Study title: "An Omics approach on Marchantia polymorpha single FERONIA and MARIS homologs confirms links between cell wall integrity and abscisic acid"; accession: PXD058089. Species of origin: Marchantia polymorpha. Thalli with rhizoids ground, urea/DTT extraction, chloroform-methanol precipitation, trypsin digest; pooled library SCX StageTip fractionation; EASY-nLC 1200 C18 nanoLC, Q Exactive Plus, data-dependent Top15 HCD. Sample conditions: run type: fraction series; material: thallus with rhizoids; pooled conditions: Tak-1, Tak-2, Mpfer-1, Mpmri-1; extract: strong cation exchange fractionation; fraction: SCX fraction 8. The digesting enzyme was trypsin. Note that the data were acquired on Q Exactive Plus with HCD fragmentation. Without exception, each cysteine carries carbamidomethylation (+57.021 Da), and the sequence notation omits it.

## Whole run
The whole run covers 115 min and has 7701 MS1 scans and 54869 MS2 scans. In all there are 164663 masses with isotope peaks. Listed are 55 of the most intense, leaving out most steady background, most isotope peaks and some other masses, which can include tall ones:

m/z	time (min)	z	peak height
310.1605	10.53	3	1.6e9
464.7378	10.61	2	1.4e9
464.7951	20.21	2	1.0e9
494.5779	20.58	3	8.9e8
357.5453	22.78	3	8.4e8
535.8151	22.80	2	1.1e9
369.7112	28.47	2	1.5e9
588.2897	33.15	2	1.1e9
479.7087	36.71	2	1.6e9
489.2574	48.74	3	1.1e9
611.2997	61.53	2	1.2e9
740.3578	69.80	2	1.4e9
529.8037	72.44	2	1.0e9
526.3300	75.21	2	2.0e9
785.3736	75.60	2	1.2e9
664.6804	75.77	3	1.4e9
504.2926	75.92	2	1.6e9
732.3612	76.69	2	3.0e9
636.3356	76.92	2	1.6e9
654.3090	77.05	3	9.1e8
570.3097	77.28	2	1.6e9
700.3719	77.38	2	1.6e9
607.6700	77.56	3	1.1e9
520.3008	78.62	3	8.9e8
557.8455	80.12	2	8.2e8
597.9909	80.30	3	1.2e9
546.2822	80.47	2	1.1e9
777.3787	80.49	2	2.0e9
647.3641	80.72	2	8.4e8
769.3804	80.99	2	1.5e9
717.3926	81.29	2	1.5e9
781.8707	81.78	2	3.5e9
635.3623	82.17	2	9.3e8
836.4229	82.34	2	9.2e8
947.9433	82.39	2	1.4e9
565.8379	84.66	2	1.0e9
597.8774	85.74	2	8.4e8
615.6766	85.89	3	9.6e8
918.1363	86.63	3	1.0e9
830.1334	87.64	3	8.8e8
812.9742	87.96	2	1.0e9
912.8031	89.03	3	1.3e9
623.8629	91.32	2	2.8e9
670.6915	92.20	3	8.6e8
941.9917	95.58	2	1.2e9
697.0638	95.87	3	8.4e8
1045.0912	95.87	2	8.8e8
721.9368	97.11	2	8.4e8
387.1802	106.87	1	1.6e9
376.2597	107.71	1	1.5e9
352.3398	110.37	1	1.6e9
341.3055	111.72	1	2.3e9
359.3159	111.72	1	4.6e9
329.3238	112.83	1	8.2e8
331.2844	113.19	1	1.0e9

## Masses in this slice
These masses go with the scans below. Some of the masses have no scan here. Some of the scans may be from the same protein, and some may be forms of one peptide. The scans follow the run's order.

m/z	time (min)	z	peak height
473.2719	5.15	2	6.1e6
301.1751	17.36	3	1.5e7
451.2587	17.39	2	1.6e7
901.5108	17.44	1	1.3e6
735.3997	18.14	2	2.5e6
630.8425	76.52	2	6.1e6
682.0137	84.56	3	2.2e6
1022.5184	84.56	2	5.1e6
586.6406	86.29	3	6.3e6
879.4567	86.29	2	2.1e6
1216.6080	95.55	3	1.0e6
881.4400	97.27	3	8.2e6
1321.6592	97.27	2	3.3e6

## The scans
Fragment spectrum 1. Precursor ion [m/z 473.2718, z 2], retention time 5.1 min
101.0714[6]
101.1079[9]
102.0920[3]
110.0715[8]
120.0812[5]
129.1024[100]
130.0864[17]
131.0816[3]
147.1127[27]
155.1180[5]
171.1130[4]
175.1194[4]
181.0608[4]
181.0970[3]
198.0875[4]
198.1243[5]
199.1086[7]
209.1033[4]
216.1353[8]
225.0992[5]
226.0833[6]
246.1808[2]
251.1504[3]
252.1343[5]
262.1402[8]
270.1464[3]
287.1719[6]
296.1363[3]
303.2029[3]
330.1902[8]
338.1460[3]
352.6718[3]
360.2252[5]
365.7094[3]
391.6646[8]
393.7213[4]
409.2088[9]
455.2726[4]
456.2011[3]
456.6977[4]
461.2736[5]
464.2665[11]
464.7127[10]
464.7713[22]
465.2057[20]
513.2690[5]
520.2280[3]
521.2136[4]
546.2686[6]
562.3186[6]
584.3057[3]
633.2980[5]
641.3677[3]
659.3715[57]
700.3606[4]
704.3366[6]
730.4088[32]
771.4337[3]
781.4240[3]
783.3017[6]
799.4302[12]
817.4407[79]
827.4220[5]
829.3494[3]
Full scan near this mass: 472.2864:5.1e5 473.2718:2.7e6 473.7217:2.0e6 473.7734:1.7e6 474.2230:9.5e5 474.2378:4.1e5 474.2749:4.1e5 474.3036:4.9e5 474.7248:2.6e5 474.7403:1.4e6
Call: KSAPTTGGVK, confident
From: Histone H3 (AXG93_2528s1670, A0A176WQA4)
Annotated peaks: 101.11 a1, 129.10 y1-H2O, 130.09 y1-NH3, 147.11 y1, 198.12 b2-H2O, 199.11 b2-NH3, 216.14 b2, 246.18 y2, 270.15 b3-NH3, 287.17 b3, 303.20 y3, 330.19 y7^2+, 360.23 y4, 365.71 y8^2+, 461.27 y5, 464.27 p-H2O^2+, 513.27 PTTGGV internal, 562.32 y6, 641.37 y7-H2O, 659.37 y7, 700.36 b8, 730.41 y8, 771.43 a9, 781.42 b9-H2O, 799.43 b9, 817.44 y9
Likely co-fragmented peptide: QNASHFDK (2+), giving 262.14 y2, 409.21 y3, 546.27 y4, 633.30 y5, 704.34 y6

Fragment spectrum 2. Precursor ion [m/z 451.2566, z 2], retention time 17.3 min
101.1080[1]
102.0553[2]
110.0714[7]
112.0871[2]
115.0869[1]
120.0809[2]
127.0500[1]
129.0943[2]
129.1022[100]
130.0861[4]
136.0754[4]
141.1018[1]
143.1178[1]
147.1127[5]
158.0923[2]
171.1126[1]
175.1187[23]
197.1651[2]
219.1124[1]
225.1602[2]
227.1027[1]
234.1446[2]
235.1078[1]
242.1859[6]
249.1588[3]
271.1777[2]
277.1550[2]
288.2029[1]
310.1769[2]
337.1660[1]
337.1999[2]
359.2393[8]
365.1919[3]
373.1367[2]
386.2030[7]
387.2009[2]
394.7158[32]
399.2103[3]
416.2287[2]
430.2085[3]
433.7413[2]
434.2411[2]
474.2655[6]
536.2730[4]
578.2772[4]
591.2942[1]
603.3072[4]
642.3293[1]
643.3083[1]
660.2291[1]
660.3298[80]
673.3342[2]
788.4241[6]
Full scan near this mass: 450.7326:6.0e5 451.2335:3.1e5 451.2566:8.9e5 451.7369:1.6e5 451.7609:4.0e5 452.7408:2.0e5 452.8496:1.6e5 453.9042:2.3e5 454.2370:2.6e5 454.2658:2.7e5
Call: LKGEDAIR, probable
From: NADH:ubiquinone oxidoreductase intermediate-associated protein 30 domain-containing protein (AXG93_3658s1030, A0A176VM39)
Annotated peaks: 101.11 imm K, 102.06 imm E, 112.09 imm R-NH3, 158.09 y1-NH3, 175.12 y1, 225.16 b2-NH3, 242.19 b2, 271.18 y2-NH3, 288.20 y2, 359.24 y3, 373.14 GEDA internal, 386.20 y7-NH3^2+, 394.72 y7^2+, 474.27 y4, 603.31 y5, 643.31 y6-NH3, 660.33 y6, 788.42 y7

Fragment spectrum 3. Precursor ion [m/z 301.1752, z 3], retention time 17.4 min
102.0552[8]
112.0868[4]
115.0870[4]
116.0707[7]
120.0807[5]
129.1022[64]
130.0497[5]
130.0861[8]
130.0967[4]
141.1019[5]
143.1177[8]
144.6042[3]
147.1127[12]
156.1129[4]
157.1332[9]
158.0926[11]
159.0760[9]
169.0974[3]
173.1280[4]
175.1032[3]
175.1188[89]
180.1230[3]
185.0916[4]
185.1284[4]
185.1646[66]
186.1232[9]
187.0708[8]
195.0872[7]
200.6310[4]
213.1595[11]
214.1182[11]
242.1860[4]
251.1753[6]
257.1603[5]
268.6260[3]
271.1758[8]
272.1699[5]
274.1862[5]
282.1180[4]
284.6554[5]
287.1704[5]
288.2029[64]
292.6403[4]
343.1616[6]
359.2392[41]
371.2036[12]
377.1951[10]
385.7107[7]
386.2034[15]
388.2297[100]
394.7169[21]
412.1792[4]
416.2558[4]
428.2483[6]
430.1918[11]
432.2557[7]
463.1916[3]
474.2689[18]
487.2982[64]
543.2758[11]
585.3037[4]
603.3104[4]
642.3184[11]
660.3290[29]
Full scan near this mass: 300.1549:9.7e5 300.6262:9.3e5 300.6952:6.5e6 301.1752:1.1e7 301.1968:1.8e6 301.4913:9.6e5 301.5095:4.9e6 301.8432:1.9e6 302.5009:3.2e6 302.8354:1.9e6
Same neutral mass as scan 2, in a different charge state and at about the same time. The peaks in common include scan 2's b2, y1, y2, y3, y4, y5, y6 and y7^2+.
Call: LKGEDAIR, confident
From: NADH:ubiquinone oxidoreductase intermediate-associated protein 30 domain-containing protein (AXG93_3658s1030, A0A176VM39)
Annotated peaks: 102.06 imm E, 112.09 imm R-NH3, 141.10 b3-H2O^2+, 144.60 y2^2+, 158.09 y1-NH3, 175.12 y1, 180.12 y3^2+, 242.19 b2, 271.18 y2-NH3, 288.20 y2, 359.24 y3, 385.71 y7-H2O^2+, 386.20 y7-NH3^2+, 394.72 y7^2+, 428.25 b4, 430.19 KGED internal, 474.27 y4, 543.28 b5, 585.30 y5-H2O, 603.31 y5, 642.32 y6-H2O, 660.33 y6

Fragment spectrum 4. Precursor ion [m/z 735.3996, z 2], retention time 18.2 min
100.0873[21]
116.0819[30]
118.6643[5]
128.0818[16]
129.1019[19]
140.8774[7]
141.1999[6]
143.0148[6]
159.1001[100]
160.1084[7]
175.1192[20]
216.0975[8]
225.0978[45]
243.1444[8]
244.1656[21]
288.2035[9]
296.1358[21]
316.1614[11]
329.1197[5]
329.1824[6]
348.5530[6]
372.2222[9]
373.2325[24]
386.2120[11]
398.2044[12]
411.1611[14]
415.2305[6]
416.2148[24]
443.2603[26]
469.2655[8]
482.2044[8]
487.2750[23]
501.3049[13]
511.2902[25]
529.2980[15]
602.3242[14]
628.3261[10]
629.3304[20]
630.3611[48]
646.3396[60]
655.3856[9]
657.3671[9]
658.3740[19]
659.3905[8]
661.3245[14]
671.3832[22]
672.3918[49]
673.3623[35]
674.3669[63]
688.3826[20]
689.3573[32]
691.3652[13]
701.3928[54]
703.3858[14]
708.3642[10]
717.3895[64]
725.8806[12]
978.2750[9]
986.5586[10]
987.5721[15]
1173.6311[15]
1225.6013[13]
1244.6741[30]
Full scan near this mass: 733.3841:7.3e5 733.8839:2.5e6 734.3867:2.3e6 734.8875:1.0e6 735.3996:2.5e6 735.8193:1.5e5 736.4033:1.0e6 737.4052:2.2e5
Call: unidentified

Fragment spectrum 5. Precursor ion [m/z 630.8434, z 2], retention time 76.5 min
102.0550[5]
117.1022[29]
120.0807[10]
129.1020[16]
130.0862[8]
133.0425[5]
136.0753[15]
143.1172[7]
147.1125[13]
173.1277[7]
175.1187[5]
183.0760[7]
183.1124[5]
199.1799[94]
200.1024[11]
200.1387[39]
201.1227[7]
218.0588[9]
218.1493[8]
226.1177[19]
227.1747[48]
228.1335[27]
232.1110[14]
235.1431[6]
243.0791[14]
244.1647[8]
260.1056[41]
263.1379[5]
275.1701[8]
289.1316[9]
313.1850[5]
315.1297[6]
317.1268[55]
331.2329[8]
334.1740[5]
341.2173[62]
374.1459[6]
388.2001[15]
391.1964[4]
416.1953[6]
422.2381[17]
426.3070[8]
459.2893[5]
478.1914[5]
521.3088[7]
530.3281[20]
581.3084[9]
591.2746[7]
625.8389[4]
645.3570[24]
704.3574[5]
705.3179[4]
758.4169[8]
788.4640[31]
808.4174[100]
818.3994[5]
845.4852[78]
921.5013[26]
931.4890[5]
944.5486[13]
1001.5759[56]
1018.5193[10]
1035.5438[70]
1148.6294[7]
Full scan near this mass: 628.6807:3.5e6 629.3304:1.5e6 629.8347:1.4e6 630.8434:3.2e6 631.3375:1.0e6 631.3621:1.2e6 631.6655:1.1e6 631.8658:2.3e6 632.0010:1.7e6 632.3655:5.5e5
Call: VCGVGPGLVFGAK, confident
From: Sialate O-acetylesterase domain-containing protein (Mp_1g17750, A0AAF6ARB0)
Annotated peaks: 120.08 imm F, 129.10 y1-H2O, 130.09 y1-NH3, 133.04 imm C(cam), 147.11 y1, 200.14 y2-H2O, 201.12 y2-NH3, 218.15 y2, 232.11 a2, 260.11 b2, 275.17 y3, 289.13 a3, 317.13 b3, 374.15 CGVG internal, 388.20 a4, 416.20 b4, 422.24 y4, 521.31 y5, 581.31 y12^2+, 788.46 y8, 845.49 y9, 944.55 y10, 1001.58 y11
Likely co-fragmented peptide: LLNIYDAQLAK (2+), giving 227.17 b2, 331.23 y3, 341.22 b3, 459.29 y4, 530.33 y5, 645.36 y6, 808.42 y7, 921.50 y8, 931.49 b8, 1035.54 y9, 1148.63 y10

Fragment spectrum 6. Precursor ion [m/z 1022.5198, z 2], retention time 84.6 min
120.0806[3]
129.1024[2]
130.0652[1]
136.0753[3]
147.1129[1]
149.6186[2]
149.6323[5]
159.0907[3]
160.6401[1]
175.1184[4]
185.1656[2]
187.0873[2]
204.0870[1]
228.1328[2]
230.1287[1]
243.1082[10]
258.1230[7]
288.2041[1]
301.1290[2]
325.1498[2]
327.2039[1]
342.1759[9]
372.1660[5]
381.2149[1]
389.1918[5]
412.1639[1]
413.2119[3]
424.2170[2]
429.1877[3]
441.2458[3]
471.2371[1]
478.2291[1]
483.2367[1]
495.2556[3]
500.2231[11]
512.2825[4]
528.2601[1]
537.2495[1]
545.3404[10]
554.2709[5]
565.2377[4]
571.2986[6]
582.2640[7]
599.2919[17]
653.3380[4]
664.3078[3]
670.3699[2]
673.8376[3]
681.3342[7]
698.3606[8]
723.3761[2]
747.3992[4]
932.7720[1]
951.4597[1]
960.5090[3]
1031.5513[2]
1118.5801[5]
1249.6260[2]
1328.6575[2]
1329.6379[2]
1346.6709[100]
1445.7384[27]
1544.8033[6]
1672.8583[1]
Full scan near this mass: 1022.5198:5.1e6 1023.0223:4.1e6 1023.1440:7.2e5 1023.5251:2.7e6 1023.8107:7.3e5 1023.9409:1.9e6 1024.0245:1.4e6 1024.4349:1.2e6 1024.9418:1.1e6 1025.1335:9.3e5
Call: AWNQVVPMSANVSDGSILR, confident
From: Sialate O-acetylesterase domain-containing protein (Mp_1g17750, A0AAF6ARB0)
Annotated peaks: 159.09 imm W, 175.12 y1, 228.13 QV internal, 230.13 a2, 243.11 NQ internal, 258.12 b2, 288.20 y2, 301.13 WN internal, 327.20 QVV internal, 342.18 NQV internal, 372.17 b3, 429.19 WNQ internal, 441.25 NQVV internal, 500.22 b4, 545.34 y5, 571.30 a5, 582.26 b5-NH3, 599.29 b5, 670.37 a6, 673.84 y13^2+, 681.33 b6-NH3, 698.36 b6, 723.38 y14^2+, 747.40 y7, 960.51 y9, 1031.55 y10, 1118.58 y11, 1249.63 y12, 1328.66 y13-H2O, 1329.64 y13-NH3, 1346.67 y13, 1445.74 y14, 1544.80 y15, 1672.86 y16

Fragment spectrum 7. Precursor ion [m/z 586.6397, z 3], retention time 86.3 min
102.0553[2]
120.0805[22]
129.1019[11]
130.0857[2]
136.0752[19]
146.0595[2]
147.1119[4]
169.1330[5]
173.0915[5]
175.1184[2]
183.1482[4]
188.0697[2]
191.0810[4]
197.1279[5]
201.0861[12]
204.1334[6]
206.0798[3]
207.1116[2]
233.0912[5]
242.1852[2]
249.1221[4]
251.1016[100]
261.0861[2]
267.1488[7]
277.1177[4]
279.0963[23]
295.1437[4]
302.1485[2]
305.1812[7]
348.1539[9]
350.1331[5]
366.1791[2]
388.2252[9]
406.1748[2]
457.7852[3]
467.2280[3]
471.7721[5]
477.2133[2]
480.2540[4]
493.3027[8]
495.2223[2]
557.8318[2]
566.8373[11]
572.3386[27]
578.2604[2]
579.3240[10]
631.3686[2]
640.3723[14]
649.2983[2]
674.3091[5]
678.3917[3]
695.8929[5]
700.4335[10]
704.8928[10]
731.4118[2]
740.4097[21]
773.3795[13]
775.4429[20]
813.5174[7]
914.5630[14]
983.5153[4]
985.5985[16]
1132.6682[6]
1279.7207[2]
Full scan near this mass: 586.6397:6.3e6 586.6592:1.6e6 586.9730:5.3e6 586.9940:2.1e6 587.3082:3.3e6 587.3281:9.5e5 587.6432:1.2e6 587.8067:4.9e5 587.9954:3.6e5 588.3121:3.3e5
Call: DYAEFFATLKPGITGK, confident
From: NADH:ubiquinone oxidoreductase intermediate-associated protein 30 domain-containing protein (AXG93_3658s1030, A0A176VM39)
Annotated peaks: 102.06 imm E, 120.08 imm F, 129.10 y1-H2O, 130.09 y1-NH3, 136.08 imm Y, 147.11 y1, 173.09 AT internal, 201.09 AE internal, 204.13 y2, 242.19 LK internal, 249.12 EF-CO internal, 251.10 a2, 261.09 b2-H2O, 267.15 FF-CO internal, 277.12 EF internal, 279.10 b2, 295.14 FF internal, 305.18 y3, 348.15 AEF internal, 350.13 b3, 366.18 FFA internal, 457.79 y9^2+, 467.23 FFAT internal, 493.30 y10^2+, 495.22 AEFF internal, 557.83 y11-H2O^2+, 566.84 y11^2+, 572.34 y6, 631.37 y12-H2O^2+, 640.37 y12^2+, 695.89 y13-H2O^2+, 700.43 y7, 704.89 y13^2+, 731.41 y14-H2O^2+, 740.41 y14^2+, 813.52 y8, 914.56 y9, 985.60 y10, 1132.67 y11
Likely co-fragmented peptide: KDPEGFVPIPVVASFR (3+), giving 175.12 y1, 480.25 y4, 579.32 y5, 674.31 b6, 678.39 y6, 773.38 b7, 775.44 y7, 983.52 b9

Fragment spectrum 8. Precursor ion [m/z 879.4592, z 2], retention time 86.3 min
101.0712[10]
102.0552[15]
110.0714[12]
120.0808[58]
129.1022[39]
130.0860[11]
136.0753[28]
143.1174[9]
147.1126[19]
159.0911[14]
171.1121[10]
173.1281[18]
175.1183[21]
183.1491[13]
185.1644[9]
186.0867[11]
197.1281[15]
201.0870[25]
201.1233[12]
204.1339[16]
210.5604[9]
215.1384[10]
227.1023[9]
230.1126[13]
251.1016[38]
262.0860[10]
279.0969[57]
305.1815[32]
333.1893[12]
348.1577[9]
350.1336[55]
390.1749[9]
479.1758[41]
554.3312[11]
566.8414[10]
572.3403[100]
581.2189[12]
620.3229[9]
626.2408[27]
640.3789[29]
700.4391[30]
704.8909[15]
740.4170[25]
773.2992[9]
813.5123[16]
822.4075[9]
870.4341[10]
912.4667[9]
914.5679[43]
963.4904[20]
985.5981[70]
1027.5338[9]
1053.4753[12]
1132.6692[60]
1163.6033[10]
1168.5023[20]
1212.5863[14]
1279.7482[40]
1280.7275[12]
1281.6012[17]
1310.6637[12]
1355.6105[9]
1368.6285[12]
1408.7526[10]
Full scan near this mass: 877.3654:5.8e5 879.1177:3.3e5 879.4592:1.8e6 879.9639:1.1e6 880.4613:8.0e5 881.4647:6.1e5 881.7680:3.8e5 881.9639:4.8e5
Same neutral mass as scan 7, in a different charge state and at about the same time. Recurring here: scan 7's y8, y9, y10, y11, y11^2+, y12^2+, y13^2+ and y14^2+.
Call: DYAEFFATLKPGITGK, confident
From: NADH:ubiquinone oxidoreductase intermediate-associated protein 30 domain-containing protein (AXG93_3658s1030, A0A176VM39)
Annotated peaks: 102.06 imm E, 120.08 imm F, 129.10 y1-H2O, 130.09 y1-NH3, 136.08 imm Y, 143.12 GI-CO internal, 147.11 y1, 171.11 GI internal, 197.13 TL-H2O internal, 201.09 AE internal, 204.13 y2, 215.14 TL internal, 251.10 a2, 279.10 b2, 305.18 y3, 348.16 AEF internal, 350.13 b3, 479.18 b4, 554.33 y6-H2O, 566.84 y11^2+, 572.34 y6, 626.24 b5, 640.38 y12^2+, 700.44 y7, 704.89 y13^2+, 740.42 y14^2+, 773.30 b6, 813.51 y8, 914.57 y9, 985.60 y10, 1132.67 y11, 1279.75 y12

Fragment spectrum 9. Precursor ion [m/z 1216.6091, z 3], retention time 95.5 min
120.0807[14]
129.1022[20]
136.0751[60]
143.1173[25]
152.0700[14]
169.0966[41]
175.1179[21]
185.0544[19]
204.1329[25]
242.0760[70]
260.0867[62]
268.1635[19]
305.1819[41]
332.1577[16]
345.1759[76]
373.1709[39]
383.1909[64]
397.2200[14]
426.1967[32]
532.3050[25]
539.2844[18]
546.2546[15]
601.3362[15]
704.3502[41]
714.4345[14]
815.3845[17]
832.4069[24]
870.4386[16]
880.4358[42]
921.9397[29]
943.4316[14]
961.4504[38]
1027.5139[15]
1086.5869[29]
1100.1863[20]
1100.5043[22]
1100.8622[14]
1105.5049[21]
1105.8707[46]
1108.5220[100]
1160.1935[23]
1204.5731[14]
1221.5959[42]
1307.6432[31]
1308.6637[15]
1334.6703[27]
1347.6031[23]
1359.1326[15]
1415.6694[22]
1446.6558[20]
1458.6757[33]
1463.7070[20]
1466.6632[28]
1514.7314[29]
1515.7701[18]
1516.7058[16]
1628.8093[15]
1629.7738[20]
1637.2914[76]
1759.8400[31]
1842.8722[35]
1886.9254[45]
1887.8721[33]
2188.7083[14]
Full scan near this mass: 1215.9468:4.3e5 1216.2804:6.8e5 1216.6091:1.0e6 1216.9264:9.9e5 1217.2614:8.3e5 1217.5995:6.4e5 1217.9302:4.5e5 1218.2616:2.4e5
Call: DSGIPYAIIRPCALTEEPAGAELIFEQGDNITGK via the M+2 peak, probable
From: NADH:ubiquinone oxidoreductase intermediate-associated protein 30 domain-containing protein (AXG93_3658s1030, A0A176VM39)
Annotated peaks: 120.08 imm F, 129.10 y1-H2O, 136.08 imm Y, 169.10 PA internal, 185.05 b2-H2O, 204.13 y2, 242.08 b3-H2O, 260.09 b3, 268.16 GIP internal, 305.18 y3, 332.16 PYA internal, 345.18 a4, 373.17 b4, 426.20 PAGAE internal, 532.31 y5, 546.25 y10-NH3^2+, 704.35 y7, 815.38 y8-NH3, 832.41 y8, 870.44 b16-H2O^2+, 880.44 y17^2+, 943.43 y9-H2O, 961.45 y9, 1086.59 b10, 1108.52 y10, 1204.57 y11-NH3, 1221.60 y11, 1334.67 y12, 1463.71 y13, 1628.81 y30-NH3^2+, 1637.29 y30^2+, 1759.84 y17, 1886.93 b17

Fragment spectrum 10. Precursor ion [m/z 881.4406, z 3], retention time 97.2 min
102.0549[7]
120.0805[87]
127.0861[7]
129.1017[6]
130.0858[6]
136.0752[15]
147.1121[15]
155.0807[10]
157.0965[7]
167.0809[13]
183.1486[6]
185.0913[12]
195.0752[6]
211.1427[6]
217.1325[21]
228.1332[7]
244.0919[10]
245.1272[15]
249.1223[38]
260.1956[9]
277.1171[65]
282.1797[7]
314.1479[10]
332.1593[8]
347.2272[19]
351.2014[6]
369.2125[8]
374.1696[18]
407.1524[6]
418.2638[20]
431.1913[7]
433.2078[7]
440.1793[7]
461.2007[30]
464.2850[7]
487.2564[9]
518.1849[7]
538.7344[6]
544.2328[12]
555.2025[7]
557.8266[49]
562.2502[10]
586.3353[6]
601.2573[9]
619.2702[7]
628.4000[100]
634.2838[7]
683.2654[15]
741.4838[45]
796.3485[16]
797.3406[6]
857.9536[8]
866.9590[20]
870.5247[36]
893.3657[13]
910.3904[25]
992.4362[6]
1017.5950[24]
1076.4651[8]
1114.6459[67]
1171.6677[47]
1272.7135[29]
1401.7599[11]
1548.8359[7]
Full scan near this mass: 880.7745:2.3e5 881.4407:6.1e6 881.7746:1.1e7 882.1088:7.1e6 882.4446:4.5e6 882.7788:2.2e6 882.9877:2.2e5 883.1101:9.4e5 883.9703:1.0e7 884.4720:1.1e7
Call: FEYDGALNPSFETGPFELPIASIK, confident
From: NADH:ubiquinone oxidoreductase intermediate-associated protein 30 domain-containing protein (AXG93_3658s1030, A0A176VM39)
Annotated peaks: 102.05 imm E, 120.08 imm F, 127.09 GP-CO internal, 129.10 y1-H2O, 130.09 y1-NH3, 136.08 imm Y, 147.11 y1, 155.08 GP internal, 157.10 PS-CO internal, 167.08 PS-H2O internal, 183.15 LP-CO internal, 185.09 PS internal, 211.14 LP internal, 217.13 PF-CO internal, 228.13 LN internal, 244.09 DGA internal, 245.13 PF internal, 249.12 a2, 260.20 y2, 277.12 b2, 282.18 PIA internal, 314.15 PSF-H2O internal, 332.16 PSF internal, 347.23 y3, 369.21 PIAS internal, 374.17 PFE internal, 407.15 YDGA internal, 418.26 y4, 431.19 GPFE internal, 440.18 b3, 461.20 PSFE internal, 487.26 PFEL internal, 555.20 b4, 557.83 y10^2+, 562.25 PSFET internal, 586.34 y11^2+, 619.27 PSFETG internal, 628.40 y6, 683.27 b6, 741.48 y7, 796.35 b7, 857.95 y16-H2O^2+, 866.96 y16^2+, 870.52 y8, 893.37 b8-NH3, 910.39 b8, 1017.60 y9, 1076.47 b10-H2O, 1114.65 y10, 1171.67 y11, 1272.71 y12, 1401.76 y13, 1548.84 y14

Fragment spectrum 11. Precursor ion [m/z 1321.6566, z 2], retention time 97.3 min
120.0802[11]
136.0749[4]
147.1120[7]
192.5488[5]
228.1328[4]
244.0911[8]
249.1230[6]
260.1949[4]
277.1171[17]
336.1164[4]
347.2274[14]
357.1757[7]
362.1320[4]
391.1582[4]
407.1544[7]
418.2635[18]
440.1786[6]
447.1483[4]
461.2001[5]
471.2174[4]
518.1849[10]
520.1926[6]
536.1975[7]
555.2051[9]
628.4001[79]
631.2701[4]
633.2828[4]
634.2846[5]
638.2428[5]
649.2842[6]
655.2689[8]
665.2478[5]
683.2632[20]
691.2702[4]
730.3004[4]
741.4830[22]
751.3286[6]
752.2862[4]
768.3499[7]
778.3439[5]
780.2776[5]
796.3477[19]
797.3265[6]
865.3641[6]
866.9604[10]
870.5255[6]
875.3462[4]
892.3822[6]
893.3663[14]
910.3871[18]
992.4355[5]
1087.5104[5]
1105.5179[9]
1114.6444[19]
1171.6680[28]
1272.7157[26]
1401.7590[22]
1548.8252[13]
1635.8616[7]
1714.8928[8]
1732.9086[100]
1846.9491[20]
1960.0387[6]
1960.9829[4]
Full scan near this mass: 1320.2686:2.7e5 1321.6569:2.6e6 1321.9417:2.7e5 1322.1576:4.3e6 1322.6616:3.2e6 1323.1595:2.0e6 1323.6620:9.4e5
The same neutral mass as scan 10, at another charge and at about the same time. The peaks in common include scan 10's y7, y8, y10, y11, y12, y13, y14 and y16^2+.
Call: FEYDGALNPSFETGPFELPIASIK, confident
From: NADH:ubiquinone oxidoreductase intermediate-associated protein 30 domain-containing protein (AXG93_3658s1030, A0A176VM39)
Annotated peaks: 120.08 imm F, 136.07 imm Y, 147.11 y1, 228.13 LN internal, 244.09 DGA internal, 249.12 a2, 260.19 y2, 277.12 b2, 336.12 YDG internal, 347.23 y3, 357.18 DGAL internal, 407.15 YDGA internal, 418.26 y4, 440.18 b3, 461.20 PSFE internal, 555.21 b4, 628.40 y6, 655.27 a6, 665.25 b6-H2O, 683.26 b6, 741.48 y7, 768.35 a7, 778.34 b7-H2O, 796.35 b7, 866.96 y16^2+, 870.53 y8, 892.38 b8-H2O, 893.37 b8-NH3, 910.39 b8, 1114.64 y10, 1171.67 y11, 1272.72 y12, 1401.76 y13, 1548.83 y14, 1635.86 y15, 1714.89 y16-H2O, 1732.91 y16, 1846.95 y17, 1960.04 y18

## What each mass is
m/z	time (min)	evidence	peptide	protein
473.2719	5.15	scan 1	KSAPTTGGVK	Histone H3 (A0A176WQA4)
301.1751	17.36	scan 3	LKGEDAIR	NADH:ubiquinone oxidoreductase intermediate-associated protein 30 domain-containing protein (A0A176VM39)
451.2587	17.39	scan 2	LKGEDAIR	NADH:ubiquinone oxidoreductase intermediate-associated protein 30 domain-containing protein (A0A176VM39)
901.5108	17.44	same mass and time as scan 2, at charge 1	LKGEDAIR	NADH:ubiquinone oxidoreductase intermediate-associated protein 30 domain-containing protein (A0A176VM39)
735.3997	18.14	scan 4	unlabelled	-
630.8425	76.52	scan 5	VCGVGPGLVFGAK	Sialate O-acetylesterase domain-containing protein (A0AAF6ARB0)
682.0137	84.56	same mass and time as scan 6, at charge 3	AWNQVVPMSANVSDGSILR	Sialate O-acetylesterase domain-containing protein (A0AAF6ARB0)
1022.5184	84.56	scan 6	AWNQVVPMSANVSDGSILR	Sialate O-acetylesterase domain-containing protein (A0AAF6ARB0)
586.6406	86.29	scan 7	DYAEFFATLKPGITGK	NADH:ubiquinone oxidoreductase intermediate-associated protein 30 domain-containing protein (A0A176VM39)
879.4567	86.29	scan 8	DYAEFFATLKPGITGK	NADH:ubiquinone oxidoreductase intermediate-associated protein 30 domain-containing protein (A0A176VM39)
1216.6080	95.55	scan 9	DSGIPYAIIRPCALTEEPAGAELIFEQGDNITGK via the M+2 peak	NADH:ubiquinone oxidoreductase intermediate-associated protein 30 domain-containing protein (A0A176VM39)
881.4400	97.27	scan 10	FEYDGALNPSFETGPFELPIASIK	NADH:ubiquinone oxidoreductase intermediate-associated protein 30 domain-containing protein (A0A176VM39)
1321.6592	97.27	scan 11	FEYDGALNPSFETGPFELPIASIK	NADH:ubiquinone oxidoreductase intermediate-associated protein 30 domain-containing protein (A0A176VM39)

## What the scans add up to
- Scans 2, 3, 7, 8, 9, 10 and 11: 4 peptides of NADH:ubiquinone oxidoreductase intermediate-associated protein 30 domain-containing protein (AXG93_3658s1030, A0A176VM39). These scans cover residues 413-436, 486-527 and 575-590 of its 601 residues.
- Scans 5 and 6: 2 peptides of Sialate O-acetylesterase domain-containing protein (Mp_1g17750, A0AAF6ARB0). These scans cover residues 56-74 and 97-109 of its 272 residues.